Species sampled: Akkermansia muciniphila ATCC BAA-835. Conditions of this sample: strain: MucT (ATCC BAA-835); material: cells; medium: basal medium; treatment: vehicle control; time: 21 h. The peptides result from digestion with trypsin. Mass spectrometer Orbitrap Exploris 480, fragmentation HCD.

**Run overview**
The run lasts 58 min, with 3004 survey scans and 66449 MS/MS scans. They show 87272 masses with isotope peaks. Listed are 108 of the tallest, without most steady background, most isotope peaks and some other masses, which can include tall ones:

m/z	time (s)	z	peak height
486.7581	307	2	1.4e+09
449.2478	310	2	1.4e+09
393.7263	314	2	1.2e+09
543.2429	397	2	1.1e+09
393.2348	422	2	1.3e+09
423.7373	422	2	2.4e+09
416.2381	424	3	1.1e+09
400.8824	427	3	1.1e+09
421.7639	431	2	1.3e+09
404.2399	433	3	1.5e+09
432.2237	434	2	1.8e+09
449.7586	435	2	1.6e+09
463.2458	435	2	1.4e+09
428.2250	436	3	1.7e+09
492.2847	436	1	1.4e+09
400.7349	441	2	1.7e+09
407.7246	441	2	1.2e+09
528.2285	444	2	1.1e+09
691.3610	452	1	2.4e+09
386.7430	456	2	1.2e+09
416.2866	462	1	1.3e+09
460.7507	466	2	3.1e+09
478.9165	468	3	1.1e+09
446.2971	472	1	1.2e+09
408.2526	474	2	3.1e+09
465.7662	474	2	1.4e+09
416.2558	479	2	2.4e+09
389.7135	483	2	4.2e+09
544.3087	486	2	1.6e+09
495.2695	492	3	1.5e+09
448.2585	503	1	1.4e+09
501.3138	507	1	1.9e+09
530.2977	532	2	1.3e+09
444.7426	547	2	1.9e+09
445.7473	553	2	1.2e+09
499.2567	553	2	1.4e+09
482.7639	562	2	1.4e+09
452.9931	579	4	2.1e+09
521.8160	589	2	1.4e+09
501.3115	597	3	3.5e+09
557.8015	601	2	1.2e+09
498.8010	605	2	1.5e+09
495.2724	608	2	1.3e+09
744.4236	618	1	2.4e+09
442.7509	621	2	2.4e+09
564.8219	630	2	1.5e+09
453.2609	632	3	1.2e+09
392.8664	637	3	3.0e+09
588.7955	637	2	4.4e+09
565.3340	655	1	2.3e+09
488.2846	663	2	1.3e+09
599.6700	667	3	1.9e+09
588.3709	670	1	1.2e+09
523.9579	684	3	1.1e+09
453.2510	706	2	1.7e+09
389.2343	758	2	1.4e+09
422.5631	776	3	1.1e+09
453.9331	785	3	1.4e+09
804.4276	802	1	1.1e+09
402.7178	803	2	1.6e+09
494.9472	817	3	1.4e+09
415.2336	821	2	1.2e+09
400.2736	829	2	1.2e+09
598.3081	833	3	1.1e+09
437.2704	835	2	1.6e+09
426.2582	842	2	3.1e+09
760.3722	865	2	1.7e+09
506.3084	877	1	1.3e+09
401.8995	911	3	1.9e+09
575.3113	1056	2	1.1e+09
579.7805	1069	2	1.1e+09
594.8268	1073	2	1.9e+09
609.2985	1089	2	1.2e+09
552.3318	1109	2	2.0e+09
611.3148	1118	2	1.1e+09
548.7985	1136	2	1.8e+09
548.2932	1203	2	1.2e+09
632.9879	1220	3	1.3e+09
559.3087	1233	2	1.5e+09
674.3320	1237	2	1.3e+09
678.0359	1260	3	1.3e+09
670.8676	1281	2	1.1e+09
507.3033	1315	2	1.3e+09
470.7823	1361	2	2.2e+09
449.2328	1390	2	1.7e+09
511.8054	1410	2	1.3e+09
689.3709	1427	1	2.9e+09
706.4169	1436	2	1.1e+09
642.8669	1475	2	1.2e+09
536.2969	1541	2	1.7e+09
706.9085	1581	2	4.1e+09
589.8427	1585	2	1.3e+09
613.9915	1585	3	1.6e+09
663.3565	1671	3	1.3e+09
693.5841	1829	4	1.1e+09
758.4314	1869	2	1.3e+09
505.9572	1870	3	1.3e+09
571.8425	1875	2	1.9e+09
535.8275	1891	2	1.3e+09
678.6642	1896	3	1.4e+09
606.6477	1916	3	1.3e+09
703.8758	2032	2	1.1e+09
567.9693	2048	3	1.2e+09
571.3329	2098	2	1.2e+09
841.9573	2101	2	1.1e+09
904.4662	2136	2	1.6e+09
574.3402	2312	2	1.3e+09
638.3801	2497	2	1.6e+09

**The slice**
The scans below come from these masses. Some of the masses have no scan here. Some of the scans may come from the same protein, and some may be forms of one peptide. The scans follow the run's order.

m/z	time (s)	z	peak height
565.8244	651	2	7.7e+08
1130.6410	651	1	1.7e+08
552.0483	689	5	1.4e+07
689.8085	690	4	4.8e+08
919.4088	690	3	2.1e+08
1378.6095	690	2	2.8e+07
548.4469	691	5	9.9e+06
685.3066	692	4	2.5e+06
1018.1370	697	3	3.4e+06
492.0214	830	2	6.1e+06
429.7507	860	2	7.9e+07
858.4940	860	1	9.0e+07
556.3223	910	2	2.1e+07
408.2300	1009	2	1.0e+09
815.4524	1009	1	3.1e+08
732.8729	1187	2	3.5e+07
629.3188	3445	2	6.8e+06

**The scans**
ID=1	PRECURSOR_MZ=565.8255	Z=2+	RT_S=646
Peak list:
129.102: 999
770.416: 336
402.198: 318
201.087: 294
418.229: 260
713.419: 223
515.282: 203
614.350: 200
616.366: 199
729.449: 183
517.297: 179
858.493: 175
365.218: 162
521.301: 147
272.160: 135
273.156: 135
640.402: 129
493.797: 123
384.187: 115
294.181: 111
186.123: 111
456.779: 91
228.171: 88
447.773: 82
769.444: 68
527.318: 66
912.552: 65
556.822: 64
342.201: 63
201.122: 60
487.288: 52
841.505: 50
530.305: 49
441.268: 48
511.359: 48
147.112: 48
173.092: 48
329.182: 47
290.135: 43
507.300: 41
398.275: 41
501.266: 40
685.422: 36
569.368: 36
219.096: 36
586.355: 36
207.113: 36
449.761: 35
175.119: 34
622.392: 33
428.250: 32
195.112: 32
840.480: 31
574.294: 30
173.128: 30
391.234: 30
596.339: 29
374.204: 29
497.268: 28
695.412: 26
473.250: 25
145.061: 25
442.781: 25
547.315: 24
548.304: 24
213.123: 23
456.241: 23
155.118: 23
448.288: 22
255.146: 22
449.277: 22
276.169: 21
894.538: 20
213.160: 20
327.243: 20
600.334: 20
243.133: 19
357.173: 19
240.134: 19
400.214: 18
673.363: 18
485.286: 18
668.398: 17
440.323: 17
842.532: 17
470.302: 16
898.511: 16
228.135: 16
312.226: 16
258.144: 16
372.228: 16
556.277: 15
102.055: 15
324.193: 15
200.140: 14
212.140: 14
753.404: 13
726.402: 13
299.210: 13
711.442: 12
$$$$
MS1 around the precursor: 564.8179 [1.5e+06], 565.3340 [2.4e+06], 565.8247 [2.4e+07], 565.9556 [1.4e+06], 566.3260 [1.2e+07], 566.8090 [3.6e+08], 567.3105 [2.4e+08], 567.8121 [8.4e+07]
Fragment matches: 402.198 -> b_4 | 201.087 -> y_2-H2O | 418.229 -> y_4 | 713.419 -> b_7 | 515.282 -> b_5 | 614.350 -> b_6 | 616.366 -> y_6 | 729.449 -> y_7 | 517.297 -> y_5 | 858.493 -> y_8 | 521.301 -> b_10(2+) | 273.156 -> b_3 | 493.797 -> y_9(2+) | 384.187 -> b_4-H2O | 186.123 -> internal GK | 456.779 -> b_9(2+) | 228.171 -> internal VK | 447.773 -> b_9-H2O(2+) | 912.552 -> b_9 | 556.822 -> precursor-H2O(2+) | 342.201 -> internal EIV | 487.288 -> a_5 | 841.505 -> b_8 | 441.268 -> internal EIVV | 329.182 -> internal KAE | 290.135 -> y_3 | 398.275 -> internal VVKA | 685.422 -> a_7 | 219.096 -> y_2 | 586.355 -> a_6 | 428.250 -> internal GKEI | 840.480 -> y_8-H2O | 596.339 -> b_6-H2O | 374.204 -> a_4 | 497.268 -> b_5-H2O | 695.412 -> b_7-H2O | 145.061 -> b_2 | 255.146 -> b_3-H2O | 894.538 -> b_9-H2O | 213.160 -> internal IV | 243.133 -> internal EI | 400.214 -> y_4-H2O | 485.286 -> y_9-NH3(2+) | 440.323 -> internal IVVK | 312.226 -> internal IVV | 258.144 -> b_5(2+) | 102.055 -> imm(E) | 324.193 -> internal EIV-H2O | 200.140 -> internal KA | 299.210 -> internal VKA | 711.442 -> y_7-H2O
Peptide candidates: {"SGKEIVVKAEA": 0.99}
From: Large ribosomal subunit protein bL32 (rpmF, B2UMG0)
Probable second peptide in the scan: SFKPVTPSNR/2 at m/z 566.81, with 175.119 -> y_1 | 473.250 -> y_4 | 574.294 -> y_5 | 673.363 -> y_6 | 770.416 -> y_7 | 898.511 -> y_8

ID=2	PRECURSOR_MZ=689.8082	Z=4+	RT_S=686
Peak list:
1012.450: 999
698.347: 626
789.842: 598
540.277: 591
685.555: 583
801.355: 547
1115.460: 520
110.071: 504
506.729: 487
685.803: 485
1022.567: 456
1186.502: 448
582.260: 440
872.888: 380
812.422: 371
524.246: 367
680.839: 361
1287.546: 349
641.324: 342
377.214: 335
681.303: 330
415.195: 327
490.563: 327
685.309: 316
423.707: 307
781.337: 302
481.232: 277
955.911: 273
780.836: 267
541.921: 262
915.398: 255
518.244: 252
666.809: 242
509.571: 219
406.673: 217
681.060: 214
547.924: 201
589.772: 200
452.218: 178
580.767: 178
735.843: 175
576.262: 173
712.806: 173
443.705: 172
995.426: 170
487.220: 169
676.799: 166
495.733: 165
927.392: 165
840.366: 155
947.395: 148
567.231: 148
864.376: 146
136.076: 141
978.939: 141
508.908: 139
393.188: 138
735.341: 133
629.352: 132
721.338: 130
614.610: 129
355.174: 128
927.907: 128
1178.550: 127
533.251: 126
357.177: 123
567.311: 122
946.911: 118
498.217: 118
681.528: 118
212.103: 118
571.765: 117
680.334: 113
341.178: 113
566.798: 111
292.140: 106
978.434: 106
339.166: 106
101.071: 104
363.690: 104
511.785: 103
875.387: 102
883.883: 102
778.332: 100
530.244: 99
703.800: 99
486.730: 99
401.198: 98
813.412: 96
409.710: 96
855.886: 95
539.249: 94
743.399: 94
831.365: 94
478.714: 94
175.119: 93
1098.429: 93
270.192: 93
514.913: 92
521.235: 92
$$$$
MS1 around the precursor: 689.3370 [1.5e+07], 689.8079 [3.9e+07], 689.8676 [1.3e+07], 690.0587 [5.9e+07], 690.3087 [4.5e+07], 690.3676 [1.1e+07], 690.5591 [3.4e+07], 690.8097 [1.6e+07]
Fragment matches: 1012.450 -> y_9 | 698.347 -> y_6 | 789.842 -> y_15(2+) | 540.277 -> y_4 | 685.555 -> precursor-NH3(4+) | 801.355 -> y_7 | 1115.460 -> y_10 | 110.071 -> imm(H) | 506.729 -> y_9(2+) | 685.803 -> precursor-NH3(4+) isotope | 1186.502 -> y_11 | 582.260 -> b_17(3+) | 872.888 -> b_17(2+) | 524.246 -> b_15(3+) | 1287.546 -> y_12 | 641.324 -> y_5 | 377.214 -> y_3 | 415.195 -> b_7-NH3(2+) | 490.563 -> b_14(3+) | 685.309 -> precursor-H2O(4+) | 423.707 -> b_7(2+) | 781.337 -> y_15-H2O(2+) isotope | 955.911 -> y_19(2+) | 780.836 -> y_15-H2O(2+) | 915.398 -> y_8 | 666.809 -> b_13(2+) | 547.924 -> b_16(3+) | 589.772 -> b_11(2+) | 452.218 -> b_8(2+) | 580.767 -> b_11-H2O(2+) | 735.843 -> b_14(2+) isotope | 712.806 -> y_13(2+) | 443.705 -> b_8-NH3(2+) | 995.426 -> y_9-NH3 | 487.220 -> b_9-NH3(2+) | 495.733 -> b_9(2+) | 927.392 -> y_18(2+) | 840.366 -> y_16(2+) | 947.395 -> y_19-NH3(2+) | 567.231 -> internal PGHTAC | 864.376 -> b_17-NH3(2+) | 136.076 -> imm(Y) | 978.939 -> b_19(2+) isotope | 393.188 -> internal TPGH | 735.341 -> b_14(2+) | 629.352 -> b_5 | 614.610 -> b_18(3+) | 1178.550 -> b_11 | 946.911 -> y_19-H2O(2+) | 498.217 -> y_9-NH3(2+) | 212.103 -> internal PN | 680.334 -> y_6-H2O | 292.140 -> internal PGH | 978.434 -> b_19(2+) | 101.071 -> imm(Q) | 363.690 -> b_6-NH3(2+) | 883.883 -> y_17(2+) | 530.244 -> b_10-H2O(2+) | 703.800 -> y_13-H2O(2+) | 486.730 -> b_9-H2O(2+) | 539.249 -> b_10(2+) | 743.399 -> b_6 | 831.365 -> y_16-H2O(2+) | 175.119 -> y_1 | 1098.429 -> y_10-NH3 | 270.192 -> b_2
Peptide candidates: {"LRKCQNCGSSTPGHTACPNCGTYTTR": 0.99}
From: Large ribosomal subunit protein bL32 (rpmF, B2UMG0)
Probable second peptide in the scan: EVQPIPEDKPAR/2 at m/z 689.87, with 357.177 -> b_3 | 567.311 -> b_5 | 812.422 -> y_7 | 1022.567 -> y_9

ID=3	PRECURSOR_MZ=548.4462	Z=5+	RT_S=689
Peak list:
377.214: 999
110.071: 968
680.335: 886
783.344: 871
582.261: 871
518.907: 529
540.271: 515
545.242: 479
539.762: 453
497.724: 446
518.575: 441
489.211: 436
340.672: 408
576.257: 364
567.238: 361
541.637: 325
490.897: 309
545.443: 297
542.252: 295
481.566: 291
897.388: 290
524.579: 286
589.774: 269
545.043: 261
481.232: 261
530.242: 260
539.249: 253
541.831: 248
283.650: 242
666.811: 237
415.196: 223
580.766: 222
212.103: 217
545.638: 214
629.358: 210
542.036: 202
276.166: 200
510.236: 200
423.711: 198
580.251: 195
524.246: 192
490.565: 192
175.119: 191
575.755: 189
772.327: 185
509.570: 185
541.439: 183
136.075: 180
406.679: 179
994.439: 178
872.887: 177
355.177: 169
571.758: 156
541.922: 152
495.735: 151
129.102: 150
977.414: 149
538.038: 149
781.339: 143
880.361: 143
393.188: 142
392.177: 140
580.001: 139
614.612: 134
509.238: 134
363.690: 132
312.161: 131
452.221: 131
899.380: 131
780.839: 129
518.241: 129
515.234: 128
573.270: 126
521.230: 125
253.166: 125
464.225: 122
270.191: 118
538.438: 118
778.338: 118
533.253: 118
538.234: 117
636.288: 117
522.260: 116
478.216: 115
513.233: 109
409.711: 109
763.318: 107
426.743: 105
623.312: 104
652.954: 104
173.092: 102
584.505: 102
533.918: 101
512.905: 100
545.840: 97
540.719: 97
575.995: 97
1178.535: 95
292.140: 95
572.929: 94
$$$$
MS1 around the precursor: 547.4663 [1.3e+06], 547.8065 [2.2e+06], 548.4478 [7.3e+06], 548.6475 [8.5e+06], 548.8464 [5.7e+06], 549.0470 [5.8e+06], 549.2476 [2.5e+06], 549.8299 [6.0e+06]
Against scan 2, this peptide measures about 18.01 Da lighter. The peaks in common include scan 2's b_13(2+), b_14(3+), b_15(3+), b_17(2+), b_17(3+), b_18(3+), y_1 and y_3. Shifted by that mass: that scan's y_5 to 623.312, y_6 to 680.335, y_7 to 783.344, y_8 to 897.388, y_9 to 994.439.
Fragment matches: 377.214 -> y_3 | 110.071 -> imm(H) | 680.335 -> y_6 | 783.344 -> y_7 | 582.261 -> b_17(3+) | 545.242 -> precursor-NH3(5+) isotope | 497.724 -> y_9(2+) | 489.211 -> y_9-NH3(2+) | 340.672 -> y_6(2+) | 567.238 -> internal PGHTAC | 490.897 -> b_14(3+) isotope | 545.443 -> precursor-NH3(5+) 2nd isotope | 897.388 -> y_8 | 524.579 -> b_15(3+) isotope | 589.774 -> b_11(2+) | 545.043 -> precursor-NH3(5+) | 530.242 -> b_10-H2O(2+) | 539.249 -> b_10(2+) | 666.811 -> b_13(2+) | 415.196 -> b_7-NH3(2+) | 580.766 -> b_11-H2O(2+) | 212.103 -> internal PN | 629.358 -> b_5 | 276.166 -> y_2 | 423.711 -> b_7(2+) | 524.246 -> b_15(3+) | 490.565 -> b_14(3+) | 175.119 -> y_1 | 772.327 -> y_15-NH3(2+) | 136.075 -> imm(Y) | 994.439 -> y_9 | 872.887 -> b_17(2+) | 495.735 -> b_9(2+) | 977.414 -> y_9-NH3 | 781.339 -> y_15(2+) isotope | 880.361 -> y_8-NH3 | 393.188 -> internal TPGH | 392.177 -> y_7(2+) | 614.612 -> b_18(3+) | 363.690 -> b_6-NH3(2+) | 312.161 -> y_5(2+) | 452.221 -> b_8(2+) | 780.839 -> y_15(2+) | 253.166 -> b_2-NH3 | 464.225 -> internal PGHTA | 270.191 -> b_2 | 623.312 -> y_5 | 173.092 -> internal TA | 540.719 -> y_10-NH3(2+) | 1178.535 -> b_11 | 292.140 -> internal PGH
Peptide candidates: {"LRKCQNCGSSTPGHTACPNCGT(-h2o)YTTR": 0.85, "anything else": 0.15}
From: Large ribosomal subunit protein bL32 (rpmF, B2UMG0)

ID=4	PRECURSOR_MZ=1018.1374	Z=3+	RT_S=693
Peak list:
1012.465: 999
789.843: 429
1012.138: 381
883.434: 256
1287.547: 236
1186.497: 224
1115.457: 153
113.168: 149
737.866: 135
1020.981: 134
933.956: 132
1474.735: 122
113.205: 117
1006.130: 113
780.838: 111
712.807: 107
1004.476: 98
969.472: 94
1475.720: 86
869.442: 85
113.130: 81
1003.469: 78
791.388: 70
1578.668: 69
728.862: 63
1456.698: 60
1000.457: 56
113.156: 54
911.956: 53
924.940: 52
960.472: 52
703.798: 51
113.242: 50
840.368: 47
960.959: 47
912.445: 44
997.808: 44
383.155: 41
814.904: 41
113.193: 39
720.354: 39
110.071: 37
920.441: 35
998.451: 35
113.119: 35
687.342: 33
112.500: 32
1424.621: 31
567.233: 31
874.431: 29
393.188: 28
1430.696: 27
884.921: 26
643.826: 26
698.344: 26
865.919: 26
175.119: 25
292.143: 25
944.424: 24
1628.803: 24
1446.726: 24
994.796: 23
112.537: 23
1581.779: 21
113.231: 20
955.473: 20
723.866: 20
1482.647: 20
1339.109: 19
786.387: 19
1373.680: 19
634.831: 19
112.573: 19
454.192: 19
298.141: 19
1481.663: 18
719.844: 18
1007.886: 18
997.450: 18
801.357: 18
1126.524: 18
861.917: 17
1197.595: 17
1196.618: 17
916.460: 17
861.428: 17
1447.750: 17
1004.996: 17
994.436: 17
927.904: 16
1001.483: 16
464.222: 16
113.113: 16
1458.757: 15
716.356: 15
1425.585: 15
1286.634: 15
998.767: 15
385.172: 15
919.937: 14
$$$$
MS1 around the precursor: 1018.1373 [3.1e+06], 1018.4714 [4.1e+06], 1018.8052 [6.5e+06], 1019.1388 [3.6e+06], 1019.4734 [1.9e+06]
Against scan 2, the neutral mass is about 296.19 Da heavier. Shared peaks include that scan's y_6, y_7, y_10, y_11, y_12, y_13(2+), y_15(2+) and y_16(2+). Shifted by that mass, divided by the ion's charge: scan 2's b_9(2+) to 643.826 (b_12(2+) here), b_10(2+) to 687.342 (b_13(2+) here), b_11 to 1474.735 (b_14 here), b_11(2+) to 737.866 (b_14(2+) here), b_13(2+) to 814.904 (b_16(2+) here).
Fragment matches: 1012.465 -> precursor-H2O(3+) isotope | 789.843 -> y_15(2+) | 1012.138 -> precursor-H2O(3+) | 883.434 -> b_17(2+) | 1287.547 -> y_12 | 1186.497 -> y_11 | 1115.457 -> y_10 | 737.866 -> b_14(2+) | 1020.981 -> b_20(2+) | 933.956 -> b_18(2+) | 1474.735 -> b_14 | 780.838 -> y_15-H2O(2+) | 712.807 -> y_13(2+) | 969.472 -> b_19(2+) | 1578.668 -> y_15 | 728.862 -> b_14-H2O(2+) | 960.472 -> b_19-H2O(2+) | 703.798 -> y_13-H2O(2+) | 840.368 -> y_16(2+) | 960.959 -> b_19-NH3(2+) | 814.904 -> b_16(2+) | 110.071 -> imm(H) | 687.342 -> b_13(2+) | 567.233 -> internal PGHTAC | 874.431 -> b_17-H2O(2+) | 393.188 -> internal TPGH | 643.826 -> b_12(2+) | 698.344 -> y_6 | 175.119 -> y_1 | 292.143 -> internal PGH | 1628.803 -> b_16 | 1446.726 -> a_14 | 786.387 -> b_15(2+) | 1373.680 -> b_13 | 801.357 -> y_7 | 1126.524 -> b_22(2+) | 994.436 -> y_9-H2O | 464.222 -> internal PGHTA | 1286.634 -> b_12
Peptide candidates: {"APKLRKCQNCGSSTPGHTACPNCGTYTTR": 0.90}
From: Large ribosomal subunit protein bL32 (rpmF, B2UMG0)

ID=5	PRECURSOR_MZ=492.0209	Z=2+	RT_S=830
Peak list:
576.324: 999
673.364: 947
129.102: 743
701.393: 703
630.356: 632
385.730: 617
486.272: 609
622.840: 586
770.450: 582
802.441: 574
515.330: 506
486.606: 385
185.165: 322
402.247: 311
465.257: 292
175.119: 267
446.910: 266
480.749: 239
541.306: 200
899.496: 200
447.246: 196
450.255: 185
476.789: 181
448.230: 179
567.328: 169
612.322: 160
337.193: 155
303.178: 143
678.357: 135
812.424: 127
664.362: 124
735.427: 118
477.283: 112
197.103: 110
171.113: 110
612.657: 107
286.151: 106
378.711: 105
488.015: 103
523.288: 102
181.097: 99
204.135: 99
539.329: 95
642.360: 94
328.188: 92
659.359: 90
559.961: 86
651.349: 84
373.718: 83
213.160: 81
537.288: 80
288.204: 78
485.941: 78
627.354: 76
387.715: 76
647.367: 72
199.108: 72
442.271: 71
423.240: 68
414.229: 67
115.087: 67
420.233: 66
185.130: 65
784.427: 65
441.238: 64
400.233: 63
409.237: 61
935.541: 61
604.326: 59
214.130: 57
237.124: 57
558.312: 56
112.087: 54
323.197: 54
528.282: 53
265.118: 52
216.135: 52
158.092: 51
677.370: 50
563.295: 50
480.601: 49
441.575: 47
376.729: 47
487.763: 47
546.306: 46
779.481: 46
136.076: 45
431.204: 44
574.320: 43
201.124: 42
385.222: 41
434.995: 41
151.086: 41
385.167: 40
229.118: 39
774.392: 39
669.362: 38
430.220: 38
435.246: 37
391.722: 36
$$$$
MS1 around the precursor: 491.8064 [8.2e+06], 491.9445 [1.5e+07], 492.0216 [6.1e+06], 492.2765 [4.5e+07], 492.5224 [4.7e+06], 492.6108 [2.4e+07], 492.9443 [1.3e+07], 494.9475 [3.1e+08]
Fragment matches: -
Peptide candidates: none found

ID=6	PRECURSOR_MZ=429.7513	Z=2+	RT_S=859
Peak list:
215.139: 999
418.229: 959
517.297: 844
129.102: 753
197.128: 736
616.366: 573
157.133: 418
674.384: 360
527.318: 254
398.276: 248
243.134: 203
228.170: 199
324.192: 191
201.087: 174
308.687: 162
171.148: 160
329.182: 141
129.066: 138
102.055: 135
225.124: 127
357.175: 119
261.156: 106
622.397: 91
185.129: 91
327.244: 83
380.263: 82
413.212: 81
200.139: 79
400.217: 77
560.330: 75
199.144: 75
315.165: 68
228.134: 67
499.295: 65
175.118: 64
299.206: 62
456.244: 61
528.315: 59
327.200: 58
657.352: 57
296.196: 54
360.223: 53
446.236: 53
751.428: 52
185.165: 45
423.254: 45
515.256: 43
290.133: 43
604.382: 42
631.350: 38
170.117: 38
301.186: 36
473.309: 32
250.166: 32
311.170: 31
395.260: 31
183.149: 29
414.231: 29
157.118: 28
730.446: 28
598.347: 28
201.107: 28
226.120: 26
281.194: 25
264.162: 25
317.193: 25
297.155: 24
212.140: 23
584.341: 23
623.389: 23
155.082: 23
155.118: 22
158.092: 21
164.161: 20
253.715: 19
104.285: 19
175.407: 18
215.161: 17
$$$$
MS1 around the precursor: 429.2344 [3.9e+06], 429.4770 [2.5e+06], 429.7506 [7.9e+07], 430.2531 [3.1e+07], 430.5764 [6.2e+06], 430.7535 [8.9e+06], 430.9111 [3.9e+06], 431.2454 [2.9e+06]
Relative to scan 1, the neutral mass is about 272.15 Da lighter. Shared peaks include scan 1's y_3, y_4, y_5 and y_6. Moved by the same mass: that scan's b_5 to 243.134 (b_2 here).
Fragment matches: 215.139 -> a_2 | 418.229 -> y_4 | 517.297 -> y_5 | 616.366 -> y_6 | 398.276 -> internal VVKA | 243.134 -> b_2 | 228.170 -> internal VK | 324.192 -> b_3-H2O | 201.087 -> y_2-H2O | 308.687 -> y_6(2+) | 171.148 -> internal VV-CO | 329.182 -> internal KAE | 102.055 -> a_1 | 225.124 -> b_2-H2O | 622.397 -> b_6-H2O | 200.139 -> internal KA | 400.217 -> y_4-H2O | 199.144 -> internal VV | 299.206 -> internal VKA | 751.428 -> b_7-H2O | 290.133 -> y_3 | 311.170 -> internal KAE-H2O | 201.107 -> y_4-NH3(2+)
Peptide candidates: {"EIVVKAEA": 0.95}
From: Large ribosomal subunit protein bL32 (rpmF, B2UMG0)

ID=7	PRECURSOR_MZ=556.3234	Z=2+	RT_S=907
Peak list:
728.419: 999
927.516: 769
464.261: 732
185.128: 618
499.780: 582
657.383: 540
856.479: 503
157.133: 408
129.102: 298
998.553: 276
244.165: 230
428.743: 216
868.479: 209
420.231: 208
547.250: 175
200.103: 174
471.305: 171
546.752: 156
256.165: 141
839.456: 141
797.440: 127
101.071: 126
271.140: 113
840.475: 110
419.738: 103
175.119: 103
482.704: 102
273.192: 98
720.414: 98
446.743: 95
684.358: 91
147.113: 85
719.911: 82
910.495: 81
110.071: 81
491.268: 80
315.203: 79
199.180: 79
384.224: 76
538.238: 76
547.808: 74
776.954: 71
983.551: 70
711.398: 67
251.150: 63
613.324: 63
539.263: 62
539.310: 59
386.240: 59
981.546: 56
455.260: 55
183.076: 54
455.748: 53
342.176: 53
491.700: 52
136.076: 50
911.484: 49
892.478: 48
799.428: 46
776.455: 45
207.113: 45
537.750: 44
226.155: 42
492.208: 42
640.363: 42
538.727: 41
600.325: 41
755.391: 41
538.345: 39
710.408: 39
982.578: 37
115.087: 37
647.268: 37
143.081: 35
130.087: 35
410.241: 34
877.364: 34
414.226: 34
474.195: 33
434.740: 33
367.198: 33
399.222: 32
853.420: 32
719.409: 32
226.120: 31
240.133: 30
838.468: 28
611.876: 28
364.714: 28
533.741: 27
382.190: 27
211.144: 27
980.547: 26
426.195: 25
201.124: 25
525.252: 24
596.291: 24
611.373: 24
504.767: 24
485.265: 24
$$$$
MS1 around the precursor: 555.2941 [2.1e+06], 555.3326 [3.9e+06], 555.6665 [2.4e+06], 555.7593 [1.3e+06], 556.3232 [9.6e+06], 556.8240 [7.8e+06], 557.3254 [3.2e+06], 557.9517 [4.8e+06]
Fragment matches: 728.419 -> y_6 | 927.516 -> y_8 | 464.261 -> y_8(2+) | 185.128 -> b_2 | 499.780 -> y_9(2+) | 657.383 -> y_5 | 856.479 -> y_7 | 157.133 -> a_2 | 129.102 -> y_1-H2O | 998.553 -> y_9 | 244.165 -> y_2 | 428.743 -> y_7(2+) | 868.479 -> b_8 | 420.231 -> y_7-NH3(2+) | 200.103 -> internal AQ | 471.305 -> y_4 | 256.165 -> b_3 | 839.456 -> y_7-NH3 | 797.440 -> b_7 | 101.071 -> imm(Q) | 271.140 -> internal AAQ | 147.113 -> y_1 | 910.495 -> y_8-NH3 | 491.268 -> y_9-NH3(2+) | 315.203 -> y_3 | 384.224 -> b_4 | 547.808 -> precursor-NH3(2+) | 711.398 -> y_6-NH3 | 455.260 -> b_5 | 455.748 -> y_8-NH3(2+) | 342.176 -> internal AAQA | 226.155 -> y_2-H2O | 115.087 -> internal AA-CO | 143.081 -> internal AA | 130.087 -> y_1-NH3 | 414.226 -> internal AWR | 434.740 -> b_8(2+) | 367.198 -> b_4-NH3 | 399.222 -> b_7(2+) | 364.714 -> y_6(2+) | 485.265 -> internal AWRA
Peptide candidates: {"LAAQAWRAPK": 0.99}
From: Large ribosomal subunit protein bL32 (rpmF, B2UMG0)

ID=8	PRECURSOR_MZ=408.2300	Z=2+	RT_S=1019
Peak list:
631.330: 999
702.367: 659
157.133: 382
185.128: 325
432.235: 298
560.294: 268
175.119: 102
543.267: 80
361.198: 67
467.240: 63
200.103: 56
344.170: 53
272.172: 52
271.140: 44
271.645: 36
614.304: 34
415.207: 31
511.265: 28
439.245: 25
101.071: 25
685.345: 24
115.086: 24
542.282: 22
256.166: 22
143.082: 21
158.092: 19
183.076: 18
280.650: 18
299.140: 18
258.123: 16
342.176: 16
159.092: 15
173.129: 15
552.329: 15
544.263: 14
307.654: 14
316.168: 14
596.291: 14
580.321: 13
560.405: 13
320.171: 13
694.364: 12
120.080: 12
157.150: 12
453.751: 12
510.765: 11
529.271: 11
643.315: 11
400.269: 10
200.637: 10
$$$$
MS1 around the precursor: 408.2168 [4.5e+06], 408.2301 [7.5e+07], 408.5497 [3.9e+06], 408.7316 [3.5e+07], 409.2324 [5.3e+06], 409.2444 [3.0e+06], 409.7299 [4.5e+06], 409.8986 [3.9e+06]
Compared with scan 7, this peptide measures about 296.19 Da lighter. Recurring here: scan 7's b_2 and b_3. Moved by the same mass, divided by the ion's charge: scan 7's y_4 to 175.119 (y_1 here), y_5 to 361.198 (y_2 here), y_6 to 432.235 (y_3 here), y_7 to 560.294 (y_4 here), y_7(2+) to 280.650 (y_4(2+) here).
Fragment matches: 631.330 -> y_5 | 702.367 -> y_6 | 157.133 -> a_2 | 185.128 -> b_2 | 432.235 -> y_3 | 560.294 -> y_4 | 175.119 -> y_1 | 543.267 -> y_4-NH3 | 361.198 -> y_2 | 200.103 -> internal AQ | 344.170 -> y_2-NH3 | 271.140 -> internal AAQ | 614.304 -> y_5-NH3 | 415.207 -> y_3-NH3 | 101.071 -> imm(Q) | 685.345 -> y_6-NH3 | 115.086 -> internal AA-CO | 542.282 -> y_4-H2O | 256.166 -> b_3 | 143.082 -> internal AA | 158.092 -> y_1-NH3 | 280.650 -> y_4(2+) | 258.123 -> internal AW | 342.176 -> internal AAQA | 159.092 -> imm(W) | 307.654 -> y_5-NH3(2+) | 316.168 -> y_5(2+)
Peptide candidates: {"LAAQAWR": 0.99}
From: Large ribosomal subunit protein bL32 (rpmF, B2UMG0)
Probable second peptide in the scan: RYFLNQEPR/3 at m/z 408.22, with 272.172 -> y_2 | 320.171 -> b_2 | 467.240 -> b_3 | 529.271 -> y_4 | 580.321 -> b_4 | 643.315 -> y_5 | 694.364 -> b_5

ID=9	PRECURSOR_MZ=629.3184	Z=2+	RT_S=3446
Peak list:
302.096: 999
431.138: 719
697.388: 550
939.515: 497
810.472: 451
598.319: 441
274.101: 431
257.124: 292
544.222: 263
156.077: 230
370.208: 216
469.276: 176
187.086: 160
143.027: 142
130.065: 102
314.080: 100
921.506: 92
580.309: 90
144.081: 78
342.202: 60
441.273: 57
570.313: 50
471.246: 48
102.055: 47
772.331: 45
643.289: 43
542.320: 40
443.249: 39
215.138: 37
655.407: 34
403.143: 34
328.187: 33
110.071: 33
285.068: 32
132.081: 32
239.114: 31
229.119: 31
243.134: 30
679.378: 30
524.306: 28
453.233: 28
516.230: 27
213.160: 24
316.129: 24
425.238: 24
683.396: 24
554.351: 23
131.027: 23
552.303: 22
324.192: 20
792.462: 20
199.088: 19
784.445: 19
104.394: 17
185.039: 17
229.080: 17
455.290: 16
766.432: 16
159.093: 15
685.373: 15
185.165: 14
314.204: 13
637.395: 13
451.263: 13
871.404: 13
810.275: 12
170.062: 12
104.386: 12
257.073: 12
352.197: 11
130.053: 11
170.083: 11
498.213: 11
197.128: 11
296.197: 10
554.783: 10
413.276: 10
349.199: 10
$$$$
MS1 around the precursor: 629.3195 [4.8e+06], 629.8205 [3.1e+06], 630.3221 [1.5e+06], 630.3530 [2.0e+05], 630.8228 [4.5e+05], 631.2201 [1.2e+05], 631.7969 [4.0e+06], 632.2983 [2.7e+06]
Fragment matches: -
Peptide candidates: unassigned

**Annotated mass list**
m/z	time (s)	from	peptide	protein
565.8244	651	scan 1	SGKEIVVKAEA	rpmF
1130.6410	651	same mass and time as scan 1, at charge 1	SGKEIVVKAEA	rpmF
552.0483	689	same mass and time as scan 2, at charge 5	LRKCQNCGSSTPGHTACPNCGTYTTR	rpmF
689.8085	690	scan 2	LRKCQNCGSSTPGHTACPNCGTYTTR	rpmF
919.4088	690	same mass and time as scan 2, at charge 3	LRKCQNCGSSTPGHTACPNCGTYTTR	rpmF
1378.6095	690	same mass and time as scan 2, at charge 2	LRKCQNCGSSTPGHTACPNCGTYTTR	rpmF
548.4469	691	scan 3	LRKCQNCGSSTPGHTACPNCGT(-h2o)YTTR	rpmF
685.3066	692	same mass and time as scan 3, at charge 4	LRKCQNCGSSTPGHTACPNCGT(-h2o)YTTR	rpmF
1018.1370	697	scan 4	APKLRKCQNCGSSTPGHTACPNCGTYTTR	rpmF
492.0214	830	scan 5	unknown	-
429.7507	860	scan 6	EIVVKAEA	rpmF
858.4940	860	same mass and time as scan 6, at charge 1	EIVVKAEA	rpmF
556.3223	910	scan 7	LAAQAWRAPK	rpmF
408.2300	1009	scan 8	LAAQAWR	rpmF
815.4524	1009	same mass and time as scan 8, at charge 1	LAAQAWR	rpmF
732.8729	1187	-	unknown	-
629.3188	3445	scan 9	unknown	-

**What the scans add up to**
- Scans 1, 2, 3, 4, 6, 7 and 8: 6 peptides of Large ribosomal subunit protein bL32 (rpmF, B2UMG0). These scans cover residues 17-63 of its 63 residues.